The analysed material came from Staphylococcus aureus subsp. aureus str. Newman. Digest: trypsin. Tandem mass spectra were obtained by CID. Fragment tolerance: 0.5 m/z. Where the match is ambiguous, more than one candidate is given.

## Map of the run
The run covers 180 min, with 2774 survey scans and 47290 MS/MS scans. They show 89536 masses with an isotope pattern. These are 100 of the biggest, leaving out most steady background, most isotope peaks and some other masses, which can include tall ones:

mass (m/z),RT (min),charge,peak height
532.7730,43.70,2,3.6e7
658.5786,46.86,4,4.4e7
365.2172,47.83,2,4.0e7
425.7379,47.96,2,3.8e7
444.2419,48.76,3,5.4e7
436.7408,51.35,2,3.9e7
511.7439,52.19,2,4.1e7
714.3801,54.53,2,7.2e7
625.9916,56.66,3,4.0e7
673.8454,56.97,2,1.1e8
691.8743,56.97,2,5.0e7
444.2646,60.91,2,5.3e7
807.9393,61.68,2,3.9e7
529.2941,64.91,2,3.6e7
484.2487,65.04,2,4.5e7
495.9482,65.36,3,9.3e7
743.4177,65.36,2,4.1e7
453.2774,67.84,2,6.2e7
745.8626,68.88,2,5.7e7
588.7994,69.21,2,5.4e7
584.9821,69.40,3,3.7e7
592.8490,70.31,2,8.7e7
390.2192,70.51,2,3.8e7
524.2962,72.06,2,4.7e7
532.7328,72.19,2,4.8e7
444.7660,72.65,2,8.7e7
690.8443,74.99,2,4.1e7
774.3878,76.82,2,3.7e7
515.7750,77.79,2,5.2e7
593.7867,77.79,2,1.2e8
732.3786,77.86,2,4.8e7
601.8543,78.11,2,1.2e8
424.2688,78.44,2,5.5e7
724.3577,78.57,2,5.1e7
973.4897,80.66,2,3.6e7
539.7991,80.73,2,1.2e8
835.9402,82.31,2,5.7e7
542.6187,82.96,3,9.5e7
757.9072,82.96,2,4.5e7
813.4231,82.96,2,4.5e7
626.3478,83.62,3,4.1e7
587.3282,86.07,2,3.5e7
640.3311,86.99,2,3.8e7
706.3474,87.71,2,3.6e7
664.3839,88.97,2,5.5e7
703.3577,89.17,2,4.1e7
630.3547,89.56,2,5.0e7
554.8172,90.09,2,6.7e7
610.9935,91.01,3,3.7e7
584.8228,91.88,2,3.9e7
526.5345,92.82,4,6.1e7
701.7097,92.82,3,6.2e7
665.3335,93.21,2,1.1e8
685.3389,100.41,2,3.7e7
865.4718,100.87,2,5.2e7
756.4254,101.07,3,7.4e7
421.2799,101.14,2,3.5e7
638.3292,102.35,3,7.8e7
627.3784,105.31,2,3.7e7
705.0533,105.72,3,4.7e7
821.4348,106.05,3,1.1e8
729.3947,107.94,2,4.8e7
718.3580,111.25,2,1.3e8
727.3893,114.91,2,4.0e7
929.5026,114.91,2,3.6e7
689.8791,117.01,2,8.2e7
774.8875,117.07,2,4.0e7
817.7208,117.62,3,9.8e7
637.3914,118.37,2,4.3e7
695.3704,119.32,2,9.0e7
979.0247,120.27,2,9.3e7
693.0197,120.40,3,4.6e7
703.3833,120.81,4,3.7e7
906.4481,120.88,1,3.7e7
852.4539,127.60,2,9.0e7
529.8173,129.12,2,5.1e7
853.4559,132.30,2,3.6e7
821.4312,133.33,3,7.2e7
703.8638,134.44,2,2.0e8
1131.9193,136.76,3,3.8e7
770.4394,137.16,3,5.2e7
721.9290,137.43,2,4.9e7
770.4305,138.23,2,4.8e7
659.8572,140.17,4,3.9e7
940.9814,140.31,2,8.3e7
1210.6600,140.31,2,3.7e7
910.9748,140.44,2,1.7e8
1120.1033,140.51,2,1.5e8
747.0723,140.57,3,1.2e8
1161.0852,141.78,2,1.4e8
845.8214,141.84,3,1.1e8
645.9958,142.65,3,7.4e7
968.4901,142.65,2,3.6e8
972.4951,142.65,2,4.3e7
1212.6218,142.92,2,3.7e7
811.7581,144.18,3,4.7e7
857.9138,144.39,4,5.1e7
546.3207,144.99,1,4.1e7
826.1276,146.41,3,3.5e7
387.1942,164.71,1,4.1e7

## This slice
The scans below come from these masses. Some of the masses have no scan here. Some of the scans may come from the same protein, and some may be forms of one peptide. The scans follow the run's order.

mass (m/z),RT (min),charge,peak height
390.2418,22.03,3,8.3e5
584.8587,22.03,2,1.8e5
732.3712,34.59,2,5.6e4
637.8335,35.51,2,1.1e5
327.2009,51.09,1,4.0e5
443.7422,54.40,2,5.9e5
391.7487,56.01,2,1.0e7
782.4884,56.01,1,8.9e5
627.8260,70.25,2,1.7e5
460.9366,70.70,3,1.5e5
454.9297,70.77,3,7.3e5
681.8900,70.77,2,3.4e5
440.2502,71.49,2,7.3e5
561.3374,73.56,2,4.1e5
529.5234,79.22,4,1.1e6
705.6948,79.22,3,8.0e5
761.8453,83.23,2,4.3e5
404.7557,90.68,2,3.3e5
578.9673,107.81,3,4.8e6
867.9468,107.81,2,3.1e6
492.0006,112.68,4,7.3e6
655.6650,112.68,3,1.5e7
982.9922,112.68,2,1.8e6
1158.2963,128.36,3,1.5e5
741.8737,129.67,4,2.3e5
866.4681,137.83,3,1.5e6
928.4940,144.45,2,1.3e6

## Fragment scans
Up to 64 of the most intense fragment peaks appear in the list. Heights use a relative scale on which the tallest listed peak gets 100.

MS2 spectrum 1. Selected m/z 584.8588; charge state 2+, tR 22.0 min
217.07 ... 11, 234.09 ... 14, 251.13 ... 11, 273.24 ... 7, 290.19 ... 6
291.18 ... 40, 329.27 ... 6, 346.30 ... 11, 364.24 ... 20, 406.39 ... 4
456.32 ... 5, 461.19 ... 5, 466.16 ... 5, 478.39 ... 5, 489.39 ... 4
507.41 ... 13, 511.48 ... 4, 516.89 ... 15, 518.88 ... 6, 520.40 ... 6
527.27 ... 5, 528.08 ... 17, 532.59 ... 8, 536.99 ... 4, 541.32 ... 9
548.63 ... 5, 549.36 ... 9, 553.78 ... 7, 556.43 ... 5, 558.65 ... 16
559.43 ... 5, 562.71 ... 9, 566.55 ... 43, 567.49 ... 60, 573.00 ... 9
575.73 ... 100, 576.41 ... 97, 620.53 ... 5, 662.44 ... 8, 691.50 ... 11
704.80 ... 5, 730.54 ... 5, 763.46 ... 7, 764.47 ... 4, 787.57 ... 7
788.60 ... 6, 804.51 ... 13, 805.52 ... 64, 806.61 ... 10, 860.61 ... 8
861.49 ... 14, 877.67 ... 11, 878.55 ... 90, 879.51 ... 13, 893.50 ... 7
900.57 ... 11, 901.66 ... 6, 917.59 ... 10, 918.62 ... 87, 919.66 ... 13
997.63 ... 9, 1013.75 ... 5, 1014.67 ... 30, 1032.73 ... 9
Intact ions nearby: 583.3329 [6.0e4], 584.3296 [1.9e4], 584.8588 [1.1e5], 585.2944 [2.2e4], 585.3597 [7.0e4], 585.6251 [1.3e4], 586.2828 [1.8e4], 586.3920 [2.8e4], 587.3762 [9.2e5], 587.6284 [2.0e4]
Matched peaks: 291.18 = y2, 406.39 = y3, 507.41 = y4, 620.53 = y5, 691.50 = y6, 805.52 = y7, 918.62 = y8, 528.08 = y9++, 251.13 = b2, 364.24 = b3, 478.39 = b4, 549.36 = b5, 662.44 = b6, 763.46 = b7, 878.55 = b8, 1014.67 = b9, 273.24 = y2-H2O, 489.39 = y4-H2O, 787.57 = y7-H2O, 900.57 = y8-H2O, 234.09 = b2-NH3, 346.30 = b3-H2O, 860.61 = b8-H2O, 861.49 = b8-NH3, 997.63 = b9-NH3, 575.73 = prec-H2O++, 806.61 = y7 isotope, 879.51 = b8 isotope, 919.66 = y8 isotope
ID: NK(+8.01)LNALTDK(+8.01)K(+8.01)
Estimated probability: 0.99
Competing matches: -

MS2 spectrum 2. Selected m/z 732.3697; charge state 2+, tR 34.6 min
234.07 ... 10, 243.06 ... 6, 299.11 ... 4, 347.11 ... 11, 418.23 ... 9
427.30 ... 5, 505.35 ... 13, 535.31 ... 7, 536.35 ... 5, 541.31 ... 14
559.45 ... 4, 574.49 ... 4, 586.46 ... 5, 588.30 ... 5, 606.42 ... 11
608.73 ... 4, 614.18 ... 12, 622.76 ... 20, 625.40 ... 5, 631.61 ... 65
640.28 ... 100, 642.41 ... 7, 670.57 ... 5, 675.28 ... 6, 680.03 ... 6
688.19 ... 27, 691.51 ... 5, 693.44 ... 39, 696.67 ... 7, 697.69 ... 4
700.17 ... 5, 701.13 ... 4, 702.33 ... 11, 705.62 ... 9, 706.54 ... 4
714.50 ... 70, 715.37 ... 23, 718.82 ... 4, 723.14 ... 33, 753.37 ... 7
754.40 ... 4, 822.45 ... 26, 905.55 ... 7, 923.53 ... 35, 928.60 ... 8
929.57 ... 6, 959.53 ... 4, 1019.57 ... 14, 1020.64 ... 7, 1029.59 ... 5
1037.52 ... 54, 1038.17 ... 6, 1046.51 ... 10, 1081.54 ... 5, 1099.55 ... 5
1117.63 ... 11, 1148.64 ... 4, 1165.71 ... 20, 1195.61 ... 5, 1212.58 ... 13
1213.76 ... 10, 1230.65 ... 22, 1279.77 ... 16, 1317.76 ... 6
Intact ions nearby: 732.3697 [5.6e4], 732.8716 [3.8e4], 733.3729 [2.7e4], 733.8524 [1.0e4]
Matched peaks: 234.07 = y2, 418.23 = y4, 505.35 = y5, 606.42 = y6, 693.44 = y7, 822.45 = y8, 923.53 = y9, 1037.52 = y10, 1165.71 = y11, 1279.77 = y12, 640.28 = y12++, 299.11 = b3, 427.30 = b4, 541.31 = b5, 642.41 = b6, 959.53 = b9, 1046.51 = b10, 1117.63 = b11, 1230.65 = b12, 1317.76 = b13, 588.30 = y6-H2O, 905.55 = y9-H2O, 1019.57 = y10-H2O, 1148.64 = y11-NH3, 631.61 = y12-H2O++, 625.40 = b6-NH3, 753.37 = b7-H2O, 1029.59 = b10-NH3, 1099.55 = b11-H2O, 1212.58 = b12-H2O, 347.11 = y7++ or y3, 723.14 = prec-H2O++, 1020.64 = y10-H2O isotope, 1213.76 = b12-H2O isotope
ID: AINQNTESTSAISK
Estimated probability: 0.99
Competing matches: -

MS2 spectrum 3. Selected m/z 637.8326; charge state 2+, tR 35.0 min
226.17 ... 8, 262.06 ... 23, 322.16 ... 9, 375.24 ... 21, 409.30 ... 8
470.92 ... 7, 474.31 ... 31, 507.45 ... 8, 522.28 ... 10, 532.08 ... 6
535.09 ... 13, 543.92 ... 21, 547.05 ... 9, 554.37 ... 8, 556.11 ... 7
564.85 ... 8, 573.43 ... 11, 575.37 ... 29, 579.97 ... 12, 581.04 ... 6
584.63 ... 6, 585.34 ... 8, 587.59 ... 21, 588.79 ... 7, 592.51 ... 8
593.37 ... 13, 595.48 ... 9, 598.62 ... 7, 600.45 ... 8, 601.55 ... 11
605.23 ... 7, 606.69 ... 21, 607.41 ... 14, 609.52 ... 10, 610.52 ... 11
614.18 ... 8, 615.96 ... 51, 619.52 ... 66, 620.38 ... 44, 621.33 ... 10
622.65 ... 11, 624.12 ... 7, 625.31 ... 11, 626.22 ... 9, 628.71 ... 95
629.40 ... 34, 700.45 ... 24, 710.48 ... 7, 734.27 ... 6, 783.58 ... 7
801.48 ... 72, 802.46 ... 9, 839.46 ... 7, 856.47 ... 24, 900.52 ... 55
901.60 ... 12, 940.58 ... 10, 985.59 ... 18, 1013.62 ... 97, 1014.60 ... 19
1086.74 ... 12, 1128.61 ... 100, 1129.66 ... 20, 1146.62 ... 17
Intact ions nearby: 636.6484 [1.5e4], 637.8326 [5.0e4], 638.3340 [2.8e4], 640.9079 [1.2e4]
Matched peaks: 375.24 = y3, 474.31 = y4, 700.45 = y6, 856.47 = y7, 985.59 = y8, 1086.74 = y9, 543.92 = y9++, 587.59 = y10++, 575.37 = b5, 801.48 = b7, 900.52 = b8, 1013.62 = b9, 507.45 = b9++, 1128.61 = b10, 564.85 = b10++, 585.34 = y5-H2O, 839.46 = y7-NH3, 262.06 = y2 or a3, 628.71 = prec-H2O++, 802.46 = b7 isotope, 901.60 = b8 isotope, 1014.60 = b9 isotope, 1129.66 = b10 isotope
ID: TSTERPEVLDK
Estimated probability: 0.99
Competing matches: -

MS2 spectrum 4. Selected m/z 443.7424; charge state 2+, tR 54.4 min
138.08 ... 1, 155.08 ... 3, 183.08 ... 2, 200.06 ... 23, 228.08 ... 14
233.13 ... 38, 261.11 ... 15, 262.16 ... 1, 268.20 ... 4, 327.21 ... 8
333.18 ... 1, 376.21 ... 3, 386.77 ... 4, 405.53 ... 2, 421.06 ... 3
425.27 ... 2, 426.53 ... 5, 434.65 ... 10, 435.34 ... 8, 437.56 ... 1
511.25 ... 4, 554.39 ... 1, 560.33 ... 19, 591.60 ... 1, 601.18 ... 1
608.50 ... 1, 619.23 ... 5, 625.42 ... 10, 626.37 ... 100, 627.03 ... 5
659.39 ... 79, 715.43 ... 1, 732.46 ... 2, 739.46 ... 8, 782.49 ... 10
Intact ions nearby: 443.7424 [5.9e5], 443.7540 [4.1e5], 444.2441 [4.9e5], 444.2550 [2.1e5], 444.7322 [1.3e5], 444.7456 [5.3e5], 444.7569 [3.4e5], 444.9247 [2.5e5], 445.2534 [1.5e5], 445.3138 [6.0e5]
Matched peaks: 155.08 = y1, 268.20 = y2, 511.25 = y4, 626.37 = y5, 739.46 = y6, 261.11 = b2, 376.21 = b3, 619.23 = b5, 233.13 = a2, 434.65 = prec-H2O++
ID: FIDNELK(+8.01)
Estimated probability: 0.99
Competing matches: -

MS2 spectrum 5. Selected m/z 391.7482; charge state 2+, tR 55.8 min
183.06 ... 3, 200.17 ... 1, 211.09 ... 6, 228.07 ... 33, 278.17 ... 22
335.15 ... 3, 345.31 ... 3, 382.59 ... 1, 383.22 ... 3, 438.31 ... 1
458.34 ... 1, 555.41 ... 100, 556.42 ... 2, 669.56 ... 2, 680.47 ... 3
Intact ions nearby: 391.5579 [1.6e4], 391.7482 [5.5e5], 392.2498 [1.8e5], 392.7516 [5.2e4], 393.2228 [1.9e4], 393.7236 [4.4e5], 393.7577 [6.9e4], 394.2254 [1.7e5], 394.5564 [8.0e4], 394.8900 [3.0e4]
Matched peaks: 345.31 = y3, 555.41 = y5, 278.17 = y5++, 335.15 = y6++, 228.07 = b2, 438.31 = b4, 211.09 = b2-NH3, 200.17 = a2, 556.42 = y5 isotope
ID: INPIGLR
Estimated probability: 0.99
Competing matches: -

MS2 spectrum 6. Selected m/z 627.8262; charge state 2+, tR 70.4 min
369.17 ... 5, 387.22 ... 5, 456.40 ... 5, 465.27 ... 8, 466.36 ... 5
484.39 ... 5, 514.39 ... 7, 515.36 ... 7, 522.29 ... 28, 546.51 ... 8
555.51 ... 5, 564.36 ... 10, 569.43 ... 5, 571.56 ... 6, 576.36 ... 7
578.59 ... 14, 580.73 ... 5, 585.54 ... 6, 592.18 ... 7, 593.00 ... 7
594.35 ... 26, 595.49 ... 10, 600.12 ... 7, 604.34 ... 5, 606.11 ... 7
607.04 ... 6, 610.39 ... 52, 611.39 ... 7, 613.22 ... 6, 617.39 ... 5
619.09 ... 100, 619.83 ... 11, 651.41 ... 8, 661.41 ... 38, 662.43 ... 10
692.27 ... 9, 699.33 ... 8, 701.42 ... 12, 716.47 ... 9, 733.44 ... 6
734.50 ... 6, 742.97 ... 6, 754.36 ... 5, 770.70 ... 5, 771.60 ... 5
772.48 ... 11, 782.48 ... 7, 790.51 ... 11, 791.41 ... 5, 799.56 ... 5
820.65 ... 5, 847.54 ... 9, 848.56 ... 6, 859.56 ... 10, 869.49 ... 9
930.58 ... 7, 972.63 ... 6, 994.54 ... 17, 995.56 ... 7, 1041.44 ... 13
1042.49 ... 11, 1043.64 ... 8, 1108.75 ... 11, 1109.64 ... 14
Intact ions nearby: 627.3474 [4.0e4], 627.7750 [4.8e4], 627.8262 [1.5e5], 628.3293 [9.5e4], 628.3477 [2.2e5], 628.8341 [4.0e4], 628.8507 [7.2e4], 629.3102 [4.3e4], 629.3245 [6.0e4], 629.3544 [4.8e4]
Matched peaks: 465.27 = y4, 594.35 = y5, 546.51 = b4, 661.41 = b5, 790.51 = b6, 847.54 = b7, 994.54 = b8, 576.36 = y5-H2O, 692.27 = y6-NH3, 772.48 = b6-H2O, 619.09 = prec-H2O++, 595.49 = y5 isotope, 662.43 = b5 isotope, 791.41 = b6 isotope, 848.56 = b7 isotope, 995.56 = b8 isotope
ID: RYLLDEGFNK
Estimated probability: 0.98
Competing matches: -

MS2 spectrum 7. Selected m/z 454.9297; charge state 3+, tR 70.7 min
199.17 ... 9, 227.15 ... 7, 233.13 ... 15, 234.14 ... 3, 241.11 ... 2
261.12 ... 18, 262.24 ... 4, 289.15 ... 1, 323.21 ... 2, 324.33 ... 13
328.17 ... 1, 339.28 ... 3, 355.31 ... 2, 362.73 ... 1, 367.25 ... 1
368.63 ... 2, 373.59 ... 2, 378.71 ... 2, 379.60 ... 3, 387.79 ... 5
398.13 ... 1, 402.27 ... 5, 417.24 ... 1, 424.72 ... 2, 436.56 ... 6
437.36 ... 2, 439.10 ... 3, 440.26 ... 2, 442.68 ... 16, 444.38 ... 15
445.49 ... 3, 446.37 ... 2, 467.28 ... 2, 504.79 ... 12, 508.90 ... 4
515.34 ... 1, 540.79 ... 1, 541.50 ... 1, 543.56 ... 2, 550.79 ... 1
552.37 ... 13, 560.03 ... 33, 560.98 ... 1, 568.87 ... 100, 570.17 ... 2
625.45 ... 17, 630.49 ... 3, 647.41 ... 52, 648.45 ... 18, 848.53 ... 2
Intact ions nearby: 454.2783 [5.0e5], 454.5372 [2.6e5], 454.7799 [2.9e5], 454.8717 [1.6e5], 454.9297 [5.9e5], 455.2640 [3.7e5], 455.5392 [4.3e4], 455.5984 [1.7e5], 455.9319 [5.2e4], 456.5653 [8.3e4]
Matched peaks: 402.27 = y3, 630.49 = y5, 504.79 = y8++, 568.87 = y9++, 625.45 = y10++, 227.15 = b2, 355.31 = b3, 848.53 = b7, 424.72 = b7++, 560.03 = y9-H2O++, 199.17 = a2
ID: IIQSYKDIINR
Estimated probability: 0.99
Competing matches: -

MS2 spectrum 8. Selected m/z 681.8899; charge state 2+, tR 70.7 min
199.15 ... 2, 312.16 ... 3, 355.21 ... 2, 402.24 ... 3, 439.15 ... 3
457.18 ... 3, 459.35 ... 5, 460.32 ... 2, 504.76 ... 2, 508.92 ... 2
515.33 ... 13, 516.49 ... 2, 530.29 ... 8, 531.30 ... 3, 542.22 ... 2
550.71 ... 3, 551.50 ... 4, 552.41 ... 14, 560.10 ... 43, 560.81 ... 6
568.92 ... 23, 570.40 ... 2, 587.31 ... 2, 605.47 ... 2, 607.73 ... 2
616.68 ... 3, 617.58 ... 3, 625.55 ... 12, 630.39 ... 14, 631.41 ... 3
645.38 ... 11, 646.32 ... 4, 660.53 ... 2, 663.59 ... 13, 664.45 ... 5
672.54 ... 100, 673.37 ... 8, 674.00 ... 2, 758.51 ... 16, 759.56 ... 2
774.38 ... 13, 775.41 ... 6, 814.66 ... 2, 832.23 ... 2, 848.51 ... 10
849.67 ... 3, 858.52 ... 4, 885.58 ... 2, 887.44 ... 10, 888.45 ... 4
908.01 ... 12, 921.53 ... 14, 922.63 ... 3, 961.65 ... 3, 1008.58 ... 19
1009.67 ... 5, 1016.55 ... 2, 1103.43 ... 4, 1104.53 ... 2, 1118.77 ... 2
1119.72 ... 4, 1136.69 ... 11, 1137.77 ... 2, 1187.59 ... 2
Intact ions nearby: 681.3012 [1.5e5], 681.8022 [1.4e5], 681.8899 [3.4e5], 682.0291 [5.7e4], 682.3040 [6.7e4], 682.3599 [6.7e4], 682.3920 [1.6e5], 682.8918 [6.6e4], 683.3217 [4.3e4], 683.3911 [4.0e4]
Same neutral mass as scan 7, in a different charge state and at about the same time. Shared peaks include that scan's b7, y3, y5, y9++ and y10++.
Matched peaks: 402.24 = y3, 515.33 = y4, 630.39 = y5, 758.51 = y6, 921.53 = y7, 1008.58 = y8, 1136.69 = y9, 568.92 = y9++, 625.55 = y10++, 605.47 = b5, 848.51 = b7, 961.65 = b8, 560.10 = y9-H2O++, 587.31 = b5-H2O, 672.54 = prec-H2O++, 516.49 = y4 isotope, 631.41 = y5 isotope, 759.56 = y6 isotope, 849.67 = b7 isotope, 922.63 = y7 isotope, 1009.67 = y8 isotope, 1137.77 = y9 isotope
ID: IIQSYKDIINR
Estimated probability: 0.99
Competing matches: -

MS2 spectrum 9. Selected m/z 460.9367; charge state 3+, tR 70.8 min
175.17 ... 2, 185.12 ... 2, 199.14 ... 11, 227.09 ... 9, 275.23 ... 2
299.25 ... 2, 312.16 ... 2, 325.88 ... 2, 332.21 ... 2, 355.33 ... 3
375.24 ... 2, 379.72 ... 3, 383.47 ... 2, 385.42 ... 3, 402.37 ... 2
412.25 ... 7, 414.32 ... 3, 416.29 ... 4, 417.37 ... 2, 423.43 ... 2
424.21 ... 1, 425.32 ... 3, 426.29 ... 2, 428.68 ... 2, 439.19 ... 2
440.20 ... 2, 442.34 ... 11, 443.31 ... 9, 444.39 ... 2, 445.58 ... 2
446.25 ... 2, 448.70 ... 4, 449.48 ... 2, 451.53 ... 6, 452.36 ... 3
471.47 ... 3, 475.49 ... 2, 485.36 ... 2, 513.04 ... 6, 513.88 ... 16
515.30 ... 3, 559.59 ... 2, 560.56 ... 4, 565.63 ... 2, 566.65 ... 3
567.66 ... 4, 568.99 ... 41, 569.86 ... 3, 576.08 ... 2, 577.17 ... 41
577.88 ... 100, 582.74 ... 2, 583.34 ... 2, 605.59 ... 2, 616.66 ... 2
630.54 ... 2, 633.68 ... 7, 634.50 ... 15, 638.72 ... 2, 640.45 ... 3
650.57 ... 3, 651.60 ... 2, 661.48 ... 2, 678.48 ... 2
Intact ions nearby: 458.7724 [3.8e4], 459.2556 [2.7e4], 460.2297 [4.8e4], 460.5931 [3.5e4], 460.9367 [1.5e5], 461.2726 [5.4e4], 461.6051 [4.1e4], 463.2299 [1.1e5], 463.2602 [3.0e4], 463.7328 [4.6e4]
Compared with scan 7, the neutral mass is about 18.02 Da heavier. Recurring here: that scan's b2 and b3. Shifted by that mass, divided by the ion's charge: that scan's y8++ to 513.88, y9++ to 577.88, y10++ to 634.50.
Matched peaks: 299.25 = y2, 412.25 = y3, 640.45 = y5, 513.88 = y8++, 577.88 = y9++, 634.50 = y10++, 227.09 = b2, 355.33 = b3, 442.34 = b4, 568.99 = y9-H2O++, 425.32 = b4-NH3, 199.14 = a2
ID: IIQSYK(+8.01)DIINR(+10.01)
Estimated probability: 0.99
Competing matches: -

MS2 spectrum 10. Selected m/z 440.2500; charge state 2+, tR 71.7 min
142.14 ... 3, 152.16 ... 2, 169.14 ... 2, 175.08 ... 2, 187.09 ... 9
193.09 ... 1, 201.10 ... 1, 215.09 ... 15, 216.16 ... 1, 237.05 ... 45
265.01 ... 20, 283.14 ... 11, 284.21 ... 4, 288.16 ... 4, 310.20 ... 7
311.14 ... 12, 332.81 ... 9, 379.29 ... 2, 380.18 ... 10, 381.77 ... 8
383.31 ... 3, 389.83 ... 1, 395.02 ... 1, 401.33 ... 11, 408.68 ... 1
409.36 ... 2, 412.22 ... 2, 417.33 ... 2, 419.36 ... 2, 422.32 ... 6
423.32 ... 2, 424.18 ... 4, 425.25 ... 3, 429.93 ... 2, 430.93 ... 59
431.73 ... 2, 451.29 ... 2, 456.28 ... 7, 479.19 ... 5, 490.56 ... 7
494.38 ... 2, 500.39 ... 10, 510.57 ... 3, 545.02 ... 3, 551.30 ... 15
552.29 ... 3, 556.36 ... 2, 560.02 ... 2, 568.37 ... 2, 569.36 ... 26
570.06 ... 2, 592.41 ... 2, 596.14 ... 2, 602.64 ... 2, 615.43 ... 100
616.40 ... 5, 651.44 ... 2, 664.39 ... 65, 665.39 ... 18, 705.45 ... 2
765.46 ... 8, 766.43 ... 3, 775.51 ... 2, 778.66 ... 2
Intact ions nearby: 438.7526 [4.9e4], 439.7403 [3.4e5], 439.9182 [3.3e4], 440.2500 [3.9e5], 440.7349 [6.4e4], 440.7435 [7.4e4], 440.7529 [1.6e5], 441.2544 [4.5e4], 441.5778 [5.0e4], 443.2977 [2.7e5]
Matched peaks: 175.08 = y1, 288.16 = y2, 401.33 = y3, 500.39 = y4, 615.43 = y5, 265.01 = b2, 380.18 = b3, 479.19 = b4, 592.41 = b5, 383.31 = y3-H2O, 237.05 = a2, 430.93 = prec-H2O++, 616.40 = y5 isotope
ID: TYDVLLR
Estimated probability: 0.99
Competing matches: -

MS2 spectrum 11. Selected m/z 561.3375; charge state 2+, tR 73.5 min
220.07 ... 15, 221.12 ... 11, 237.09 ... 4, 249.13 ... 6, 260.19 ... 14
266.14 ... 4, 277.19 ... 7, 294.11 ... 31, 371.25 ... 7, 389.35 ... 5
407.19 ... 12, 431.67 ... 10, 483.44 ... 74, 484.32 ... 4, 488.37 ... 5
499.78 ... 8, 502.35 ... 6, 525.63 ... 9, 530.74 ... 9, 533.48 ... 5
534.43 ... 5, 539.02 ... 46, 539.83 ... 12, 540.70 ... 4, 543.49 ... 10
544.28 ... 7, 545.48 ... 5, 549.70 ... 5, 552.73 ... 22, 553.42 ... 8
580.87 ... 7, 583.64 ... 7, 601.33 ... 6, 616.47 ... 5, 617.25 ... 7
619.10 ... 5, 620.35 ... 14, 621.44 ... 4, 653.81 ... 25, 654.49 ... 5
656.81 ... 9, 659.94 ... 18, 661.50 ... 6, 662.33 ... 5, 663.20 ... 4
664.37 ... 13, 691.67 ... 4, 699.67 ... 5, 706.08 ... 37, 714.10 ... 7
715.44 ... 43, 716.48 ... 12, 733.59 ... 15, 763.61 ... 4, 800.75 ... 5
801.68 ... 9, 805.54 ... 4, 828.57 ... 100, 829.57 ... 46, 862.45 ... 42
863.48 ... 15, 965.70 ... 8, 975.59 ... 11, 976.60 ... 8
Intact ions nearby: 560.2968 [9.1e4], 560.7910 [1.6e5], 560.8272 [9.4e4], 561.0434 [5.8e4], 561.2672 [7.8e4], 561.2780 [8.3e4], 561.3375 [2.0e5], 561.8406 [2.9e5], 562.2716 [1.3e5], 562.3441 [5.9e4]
Matched peaks: 260.19 = y2, 502.35 = y4, 601.33 = y5, 715.44 = y6, 828.57 = y7, 965.70 = y8, 483.44 = y8++, 294.11 = b2, 407.19 = b3, 620.35 = b5, 862.45 = b7, 975.59 = b8, 371.25 = y3-H2O, 266.14 = a2, 621.44 = b5 isotope, 716.48 = y6 isotope, 829.57 = y7 isotope, 863.48 = b7 isotope, 976.60 = b8 isotope
ID: (+57.02)-VHINVIEIK
Estimated probability: 0.85
Competing matches: -

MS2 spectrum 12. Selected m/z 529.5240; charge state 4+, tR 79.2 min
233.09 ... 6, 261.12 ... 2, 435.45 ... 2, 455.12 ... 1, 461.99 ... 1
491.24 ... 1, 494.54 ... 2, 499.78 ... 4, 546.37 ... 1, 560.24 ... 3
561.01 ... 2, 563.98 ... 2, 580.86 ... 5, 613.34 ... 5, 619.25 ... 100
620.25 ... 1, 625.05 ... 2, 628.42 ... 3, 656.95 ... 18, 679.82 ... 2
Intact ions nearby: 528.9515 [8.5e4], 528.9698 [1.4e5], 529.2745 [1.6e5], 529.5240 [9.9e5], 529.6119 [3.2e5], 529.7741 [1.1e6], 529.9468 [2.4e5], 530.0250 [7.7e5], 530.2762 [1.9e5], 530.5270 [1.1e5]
Matched peaks: 435.45 = y7++, 499.78 = y13+++, 580.86 = y15+++, 656.95 = y17+++, 619.25 = b5, 233.09 = a2, 620.25 = b5 isotope
ID: FIDNELKEASVSHVEIER
Estimated probability: 0.99
Competing matches: -

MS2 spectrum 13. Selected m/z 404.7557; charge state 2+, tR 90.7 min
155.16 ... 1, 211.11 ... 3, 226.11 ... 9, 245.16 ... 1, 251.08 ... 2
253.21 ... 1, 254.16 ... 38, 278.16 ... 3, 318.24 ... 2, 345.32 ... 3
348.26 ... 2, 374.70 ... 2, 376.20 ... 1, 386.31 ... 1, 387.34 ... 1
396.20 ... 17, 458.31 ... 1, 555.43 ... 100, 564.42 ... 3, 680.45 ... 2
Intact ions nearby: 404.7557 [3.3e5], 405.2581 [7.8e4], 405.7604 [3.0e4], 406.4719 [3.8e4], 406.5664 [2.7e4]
Compared with scan 5, this peptide measures about 26.01 Da heavier. Recurring here: scan 5's y3, y5 and y5++. Moved by the same mass: that scan's b2 to 254.16.
Matched peaks: 345.32 = y3, 555.43 = y5, 278.16 = y5++, 254.16 = b2, 226.11 = a2
ID: (+26.02)-INPIGLR
Estimated probability: 0.75
Competing matches: -

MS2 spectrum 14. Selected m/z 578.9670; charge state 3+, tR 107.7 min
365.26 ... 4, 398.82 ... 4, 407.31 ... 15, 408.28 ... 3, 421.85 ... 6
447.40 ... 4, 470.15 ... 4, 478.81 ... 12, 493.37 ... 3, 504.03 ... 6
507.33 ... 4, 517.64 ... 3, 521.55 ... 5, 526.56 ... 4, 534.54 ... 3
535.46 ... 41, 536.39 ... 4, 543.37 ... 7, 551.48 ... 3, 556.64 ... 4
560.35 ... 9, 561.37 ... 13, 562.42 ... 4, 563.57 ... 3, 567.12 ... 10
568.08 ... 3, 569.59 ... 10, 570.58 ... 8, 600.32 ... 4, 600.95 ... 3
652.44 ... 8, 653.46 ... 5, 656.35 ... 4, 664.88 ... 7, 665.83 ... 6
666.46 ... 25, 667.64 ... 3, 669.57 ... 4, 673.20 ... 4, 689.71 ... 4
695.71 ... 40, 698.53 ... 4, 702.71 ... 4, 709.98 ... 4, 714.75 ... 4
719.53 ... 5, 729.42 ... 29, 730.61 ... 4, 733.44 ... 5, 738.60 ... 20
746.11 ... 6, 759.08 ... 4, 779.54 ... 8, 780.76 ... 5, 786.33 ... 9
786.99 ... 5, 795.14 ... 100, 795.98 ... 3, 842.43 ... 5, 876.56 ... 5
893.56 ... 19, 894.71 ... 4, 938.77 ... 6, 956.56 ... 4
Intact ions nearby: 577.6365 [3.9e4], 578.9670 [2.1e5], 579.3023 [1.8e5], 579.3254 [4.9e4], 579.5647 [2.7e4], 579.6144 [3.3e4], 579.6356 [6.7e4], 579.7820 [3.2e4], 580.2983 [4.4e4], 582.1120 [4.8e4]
Matched peaks: 407.31 = y3, 666.46 = y5, 779.54 = y6, 893.56 = y7, 600.32 = b5, 729.42 = b6, 842.43 = b7, 956.56 = b8, 478.81 = b8++, 738.60 = b12++, 795.14 = b13++, 535.46 = y4 or b9++, 408.28 = y3 isotope, 667.64 = y5 isotope, 730.61 = b6 isotope, 894.71 = y7 isotope
ID: REEGQEINLMQFIK
Estimated probability: 0.99
Competing matches: -

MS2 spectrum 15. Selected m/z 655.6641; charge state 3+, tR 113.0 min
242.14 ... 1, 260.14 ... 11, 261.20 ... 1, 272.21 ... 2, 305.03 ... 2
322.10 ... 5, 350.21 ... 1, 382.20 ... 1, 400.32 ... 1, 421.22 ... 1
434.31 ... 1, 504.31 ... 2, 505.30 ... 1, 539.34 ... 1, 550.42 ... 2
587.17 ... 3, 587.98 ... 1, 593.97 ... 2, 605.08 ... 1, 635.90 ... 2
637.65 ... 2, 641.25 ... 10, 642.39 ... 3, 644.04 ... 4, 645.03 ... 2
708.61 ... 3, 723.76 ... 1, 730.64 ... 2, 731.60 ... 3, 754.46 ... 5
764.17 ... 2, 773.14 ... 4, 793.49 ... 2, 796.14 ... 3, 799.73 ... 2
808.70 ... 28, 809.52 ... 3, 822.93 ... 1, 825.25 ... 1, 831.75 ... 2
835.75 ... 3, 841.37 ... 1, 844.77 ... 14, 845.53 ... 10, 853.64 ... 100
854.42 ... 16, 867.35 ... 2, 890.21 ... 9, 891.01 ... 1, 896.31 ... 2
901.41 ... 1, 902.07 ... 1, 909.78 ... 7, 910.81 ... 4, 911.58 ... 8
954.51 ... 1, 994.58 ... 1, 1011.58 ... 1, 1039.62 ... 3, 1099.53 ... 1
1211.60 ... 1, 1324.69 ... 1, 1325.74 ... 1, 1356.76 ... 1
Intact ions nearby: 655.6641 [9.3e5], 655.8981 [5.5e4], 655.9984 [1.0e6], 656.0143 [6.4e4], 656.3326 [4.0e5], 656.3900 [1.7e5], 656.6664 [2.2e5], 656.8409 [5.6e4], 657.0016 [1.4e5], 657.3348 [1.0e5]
Matched peaks: 260.14 = y2, 641.25 = y5, 754.46 = y6, 867.35 = y7, 587.17 = y10++, 708.61 = y12++, 773.14 = y13++, 808.70 = y14++, 890.21 = y15++, 731.60 = b12++, 796.14 = b13++, 853.64 = b14++, 909.78 = b15++, 322.10 = a2, 844.77 = b14-H2O++ or b14-NH3++, 642.39 = y5 isotope
ID: WYAEKDFASLLHEDLK
Estimated probability: 0.99
Competing matches: -

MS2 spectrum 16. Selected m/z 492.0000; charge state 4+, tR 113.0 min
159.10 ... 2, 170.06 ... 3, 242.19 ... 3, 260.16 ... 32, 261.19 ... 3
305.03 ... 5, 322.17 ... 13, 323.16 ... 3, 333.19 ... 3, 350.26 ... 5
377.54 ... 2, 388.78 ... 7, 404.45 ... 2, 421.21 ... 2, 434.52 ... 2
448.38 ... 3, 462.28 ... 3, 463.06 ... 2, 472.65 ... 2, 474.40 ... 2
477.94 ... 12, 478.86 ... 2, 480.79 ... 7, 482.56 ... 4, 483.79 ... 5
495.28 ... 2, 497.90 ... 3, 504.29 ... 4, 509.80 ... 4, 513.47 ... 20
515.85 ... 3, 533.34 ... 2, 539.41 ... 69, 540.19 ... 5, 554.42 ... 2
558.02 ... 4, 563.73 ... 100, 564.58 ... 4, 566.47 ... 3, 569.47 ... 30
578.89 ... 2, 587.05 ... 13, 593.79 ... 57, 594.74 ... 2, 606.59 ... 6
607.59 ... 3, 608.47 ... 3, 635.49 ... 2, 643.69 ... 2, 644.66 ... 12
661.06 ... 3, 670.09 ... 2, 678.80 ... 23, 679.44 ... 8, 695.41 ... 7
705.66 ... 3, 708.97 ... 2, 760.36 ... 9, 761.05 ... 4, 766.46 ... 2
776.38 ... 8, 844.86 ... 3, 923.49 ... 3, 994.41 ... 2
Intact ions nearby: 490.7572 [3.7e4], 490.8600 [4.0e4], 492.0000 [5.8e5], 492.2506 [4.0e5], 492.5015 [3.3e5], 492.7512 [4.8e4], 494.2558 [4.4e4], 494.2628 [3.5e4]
Matched peaks: 260.16 = y2, 477.94 = y8++, 513.47 = y9++, 587.05 = y10++, 644.66 = y11++, 539.41 = y14+++, 593.79 = y15+++, 350.26 = b2, 421.21 = b3, 606.59 = b10++, 569.47 = b14+++, 776.38 = b6-NH3, 923.49 = b7-NH3, 322.17 = a2
ID: WYAEKDFASLLHEDLK
Estimated probability: 0.99
Competing matches: -

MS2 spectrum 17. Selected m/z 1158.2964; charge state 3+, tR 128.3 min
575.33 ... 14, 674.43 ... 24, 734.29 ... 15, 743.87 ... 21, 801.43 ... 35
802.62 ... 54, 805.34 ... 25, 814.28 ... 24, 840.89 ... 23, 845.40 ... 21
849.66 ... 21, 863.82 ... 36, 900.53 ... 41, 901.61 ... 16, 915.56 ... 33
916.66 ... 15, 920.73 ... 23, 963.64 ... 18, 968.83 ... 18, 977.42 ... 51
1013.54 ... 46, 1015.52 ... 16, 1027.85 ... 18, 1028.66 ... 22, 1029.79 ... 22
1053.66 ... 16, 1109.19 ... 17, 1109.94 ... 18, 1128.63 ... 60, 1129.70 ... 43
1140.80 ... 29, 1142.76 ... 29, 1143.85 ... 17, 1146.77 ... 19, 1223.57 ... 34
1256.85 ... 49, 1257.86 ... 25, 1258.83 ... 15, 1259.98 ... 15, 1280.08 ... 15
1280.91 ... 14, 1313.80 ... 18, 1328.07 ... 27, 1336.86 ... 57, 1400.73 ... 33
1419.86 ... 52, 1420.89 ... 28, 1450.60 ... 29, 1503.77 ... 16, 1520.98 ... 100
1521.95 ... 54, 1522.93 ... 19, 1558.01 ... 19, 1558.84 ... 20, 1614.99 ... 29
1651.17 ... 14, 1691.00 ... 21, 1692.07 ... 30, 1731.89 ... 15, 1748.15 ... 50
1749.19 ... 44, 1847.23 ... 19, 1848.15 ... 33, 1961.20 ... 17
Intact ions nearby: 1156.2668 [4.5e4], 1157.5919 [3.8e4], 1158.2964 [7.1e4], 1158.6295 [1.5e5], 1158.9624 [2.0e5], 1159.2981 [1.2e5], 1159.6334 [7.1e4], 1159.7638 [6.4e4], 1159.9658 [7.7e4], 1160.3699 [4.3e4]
Relative to scan 3, the neutral mass is about 2198.22 Da heavier. The peaks in common include that scan's b5, b7, b8, b9 and b10.
Matched peaks: 674.43 = y6, 802.62 = y7, 915.56 = y8, 1028.66 = y9, 1142.76 = y10, 1256.85 = y11, 1419.86 = y12, 1520.98 = y13, 1691.00 = y15, 1748.15 = y16, 1847.23 = y17, 575.33 = b5, 801.43 = b7, 900.53 = b8, 1013.54 = b9, 1128.63 = b10, 1313.80 = b12, 814.28 = b15++, 863.82 = b16++, 920.73 = b18++, 977.42 = b19++, 1027.85 = b20++, 1223.57 = b23++, 1280.08 = b24++, 1400.73 = b26++, 1558.01 = b29++, 1109.19 = y21++ or b21++, 901.61 = b8 isotope, 916.66 = y8 isotope, 1129.70 = b10 isotope, 1143.85 = y10 isotope, 1257.86 = y11 isotope, 1420.89 = y12 isotope, 1521.95 = y13 isotope, 1749.19 = y16 isotope
ID: TSTERPEVLDKGTVIVGGITYNNLIQSVELAR
Estimated probability: 0.99
Competing matches: -

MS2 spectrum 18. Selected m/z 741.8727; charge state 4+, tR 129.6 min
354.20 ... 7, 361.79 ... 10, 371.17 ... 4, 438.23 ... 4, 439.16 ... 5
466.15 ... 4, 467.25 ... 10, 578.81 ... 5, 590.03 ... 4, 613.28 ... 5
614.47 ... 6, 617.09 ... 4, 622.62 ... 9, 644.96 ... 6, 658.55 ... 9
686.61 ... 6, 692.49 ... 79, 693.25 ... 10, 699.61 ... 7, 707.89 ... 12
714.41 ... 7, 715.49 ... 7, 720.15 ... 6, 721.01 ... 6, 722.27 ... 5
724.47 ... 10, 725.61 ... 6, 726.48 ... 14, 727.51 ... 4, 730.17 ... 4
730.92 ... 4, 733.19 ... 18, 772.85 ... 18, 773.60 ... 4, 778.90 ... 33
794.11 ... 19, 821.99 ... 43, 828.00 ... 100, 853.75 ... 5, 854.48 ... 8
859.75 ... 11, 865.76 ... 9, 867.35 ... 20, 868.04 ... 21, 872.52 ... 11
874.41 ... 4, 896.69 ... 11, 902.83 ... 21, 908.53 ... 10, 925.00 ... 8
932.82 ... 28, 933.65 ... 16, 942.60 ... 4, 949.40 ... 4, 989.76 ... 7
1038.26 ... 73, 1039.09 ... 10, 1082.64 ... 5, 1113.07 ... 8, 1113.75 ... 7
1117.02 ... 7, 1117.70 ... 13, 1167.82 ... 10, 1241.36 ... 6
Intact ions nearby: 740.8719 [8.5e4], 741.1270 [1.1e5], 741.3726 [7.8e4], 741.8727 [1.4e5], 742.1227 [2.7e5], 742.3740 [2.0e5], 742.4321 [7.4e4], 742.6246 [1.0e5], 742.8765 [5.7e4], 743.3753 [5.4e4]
Matched peaks: 722.27 = y5, 361.79 = y5++, 658.55 = y10++, 707.89 = y11++, 794.11 = y13++, 867.35 = y14++, 932.82 = y15++, 622.62 = y15+++, 989.76 = y16++, 1038.26 = y17++, 692.49 = y17+++, 1117.02 = y19++, 1167.82 = y20++, 778.90 = y20+++, 1241.36 = y21++, 828.00 = y21+++, 865.76 = y22+++, 908.53 = y23+++, 371.17 = b3, 821.99 = y21-H2O+++, 354.20 = b3-NH3, 467.25 = b4-NH3, 613.28 = b5-H2O, 714.41 = b6-H2O, 872.52 = b8-H2O, 1082.64 = b10-H2O, 1113.07 = b20-H2O++
ID: QLEIFTGTPIMFTAVHNINDDRFER
Estimated probability: 0.99
Competing matches: -

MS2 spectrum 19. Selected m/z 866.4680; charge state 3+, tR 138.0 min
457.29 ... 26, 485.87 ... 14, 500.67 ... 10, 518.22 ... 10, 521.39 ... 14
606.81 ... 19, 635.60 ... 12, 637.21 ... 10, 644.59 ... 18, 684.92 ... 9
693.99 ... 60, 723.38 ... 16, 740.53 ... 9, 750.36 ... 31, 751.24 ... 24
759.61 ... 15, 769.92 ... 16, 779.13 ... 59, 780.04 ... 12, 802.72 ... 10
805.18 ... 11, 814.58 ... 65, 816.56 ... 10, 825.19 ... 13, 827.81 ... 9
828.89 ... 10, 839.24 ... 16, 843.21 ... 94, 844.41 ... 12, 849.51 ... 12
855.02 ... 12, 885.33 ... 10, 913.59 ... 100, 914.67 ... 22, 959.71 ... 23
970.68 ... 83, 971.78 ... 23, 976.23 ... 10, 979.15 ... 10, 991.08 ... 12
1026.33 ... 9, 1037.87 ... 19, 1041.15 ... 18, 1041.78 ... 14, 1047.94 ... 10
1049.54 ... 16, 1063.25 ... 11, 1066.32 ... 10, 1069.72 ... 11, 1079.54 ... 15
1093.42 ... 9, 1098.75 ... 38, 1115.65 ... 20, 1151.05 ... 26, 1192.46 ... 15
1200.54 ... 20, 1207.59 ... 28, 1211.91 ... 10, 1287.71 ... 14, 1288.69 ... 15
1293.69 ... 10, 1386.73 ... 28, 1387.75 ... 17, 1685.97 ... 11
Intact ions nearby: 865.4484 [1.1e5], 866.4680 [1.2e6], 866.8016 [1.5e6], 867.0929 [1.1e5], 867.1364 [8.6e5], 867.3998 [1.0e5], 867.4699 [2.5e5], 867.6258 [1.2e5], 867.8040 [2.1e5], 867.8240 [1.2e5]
Matched peaks: -
ID: no peptide assigned

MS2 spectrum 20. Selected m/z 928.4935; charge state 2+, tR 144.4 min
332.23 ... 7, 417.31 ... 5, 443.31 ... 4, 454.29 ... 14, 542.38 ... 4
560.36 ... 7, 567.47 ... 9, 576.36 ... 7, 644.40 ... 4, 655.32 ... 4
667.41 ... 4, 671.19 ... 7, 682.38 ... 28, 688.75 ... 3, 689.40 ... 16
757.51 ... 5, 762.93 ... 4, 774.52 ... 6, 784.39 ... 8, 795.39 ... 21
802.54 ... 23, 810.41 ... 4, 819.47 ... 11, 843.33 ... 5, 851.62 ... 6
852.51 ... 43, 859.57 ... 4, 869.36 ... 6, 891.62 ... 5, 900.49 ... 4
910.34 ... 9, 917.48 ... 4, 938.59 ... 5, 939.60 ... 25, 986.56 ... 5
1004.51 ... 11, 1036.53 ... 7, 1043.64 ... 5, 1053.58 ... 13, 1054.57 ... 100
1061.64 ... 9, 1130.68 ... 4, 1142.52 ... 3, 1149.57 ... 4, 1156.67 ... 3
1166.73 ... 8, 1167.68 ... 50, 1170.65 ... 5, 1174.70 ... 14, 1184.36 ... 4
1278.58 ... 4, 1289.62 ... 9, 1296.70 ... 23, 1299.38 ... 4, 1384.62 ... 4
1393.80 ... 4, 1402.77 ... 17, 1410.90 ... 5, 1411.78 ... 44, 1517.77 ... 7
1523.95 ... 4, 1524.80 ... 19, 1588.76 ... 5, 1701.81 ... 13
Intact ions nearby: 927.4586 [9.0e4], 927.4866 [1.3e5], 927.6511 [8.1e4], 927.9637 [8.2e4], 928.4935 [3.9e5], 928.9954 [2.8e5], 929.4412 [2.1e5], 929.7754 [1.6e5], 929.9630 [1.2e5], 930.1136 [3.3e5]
Matched peaks: 454.29 = y4, 567.47 = y5, 682.38 = y6, 795.39 = y7, 852.51 = y8, 939.60 = y9, 1054.57 = y10, 1167.68 = y11, 1296.70 = y12, 1411.78 = y13, 1524.80 = y14, 762.93 = y14++, 819.47 = y15++, 332.23 = b3, 560.36 = b5, 689.40 = b6, 802.54 = b7, 917.48 = b8, 1004.51 = b9, 1061.64 = b10, 1174.70 = b11, 1289.62 = b12, 1402.77 = b13, 1517.77 = b14, 1588.76 = b15, 1701.81 = b16, 1036.53 = y10-H2O, 1149.57 = y11-H2O, 1393.80 = y13-H2O, 542.38 = b5-H2O, 784.39 = b7-H2O, 900.49 = b8-NH3, 986.56 = b9-H2O, 1043.64 = b10-H2O, 1156.67 = b11-H2O, 1384.62 = b13-H2O, 417.31 = a4, 774.52 = a7
ID: FAILDEIDSGLDIDALK(+8.01)
Estimated probability: 0.99
Competing matches: -

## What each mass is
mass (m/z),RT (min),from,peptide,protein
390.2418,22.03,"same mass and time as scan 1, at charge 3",NK(+8.01)LNALTDK(+8.01)K(+8.01),rpsC
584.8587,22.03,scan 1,NK(+8.01)LNALTDK(+8.01)K(+8.01),rpsC
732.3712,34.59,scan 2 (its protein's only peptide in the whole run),AINQNTESTSAISK,Uncharacterized protein (A0A0H3KAX8) (rests on one peptide)
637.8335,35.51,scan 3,TSTERPEVLDK,capG
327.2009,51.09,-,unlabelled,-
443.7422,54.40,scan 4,FIDNELK(+8.01),rpsC
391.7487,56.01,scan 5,INPIGLR,rpsC
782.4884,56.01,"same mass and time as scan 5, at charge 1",INPIGLR,rpsC
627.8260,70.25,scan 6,RYLLDEGFNK,capG
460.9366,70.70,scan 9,IIQSYK(+8.01)DIINR(+10.01),capG
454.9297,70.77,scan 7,IIQSYKDIINR,capG
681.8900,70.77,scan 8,IIQSYKDIINR,capG
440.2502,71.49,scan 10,TYDVLLR,capG
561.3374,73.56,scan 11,(+57.02)-VHINVIEIK,rpsC
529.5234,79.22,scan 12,FIDNELKEASVSHVEIER,rpsC
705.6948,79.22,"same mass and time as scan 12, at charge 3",FIDNELKEASVSHVEIER,rpsC
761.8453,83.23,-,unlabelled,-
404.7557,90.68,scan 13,(+26.02)-INPIGLR (uncertain),"rpsC, if the peptide is right"
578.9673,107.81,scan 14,REEGQEINLMQFIK,sufC
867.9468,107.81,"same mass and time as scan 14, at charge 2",REEGQEINLMQFIK,sufC
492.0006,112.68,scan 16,WYAEKDFASLLHEDLK,rpsC
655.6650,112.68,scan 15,WYAEKDFASLLHEDLK,rpsC
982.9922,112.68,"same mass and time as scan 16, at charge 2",WYAEKDFASLLHEDLK,rpsC
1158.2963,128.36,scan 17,TSTERPEVLDKGTVIVGGITYNNLIQSVELAR,capG
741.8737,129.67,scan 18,QLEIFTGTPIMFTAVHNINDDRFER,SAV0725
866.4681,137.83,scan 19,unlabelled,-
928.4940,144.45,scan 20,FAILDEIDSGLDIDALK(+8.01),sufC

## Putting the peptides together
- Scans 1, 4, 5, 11, 12, 15 and 16: 6 peptides of Small ribosomal subunit protein uS3 (rpsC, A6QJ86). These scans cover residues 5-11, 22-37, 41-58 and 88-106 of its 217 residues. Scan 13 may belong here too.
- Scans 3, 6, 7, 8, 9, 10 and 17: 5 peptides of Capsular polysaccharide synthesis enzyme CapG (capG, A0A0H3K5M7). These scans cover residues 80-86, 153-162, 301-332 and 359-369 of its 374 residues.
- Scans 14 and 20: 2 peptides of FeS assembly ATPase SufC (sufC, A0A0H3K7Q2). These scans cover residues 110-123 and 167-183 of its 253 residues.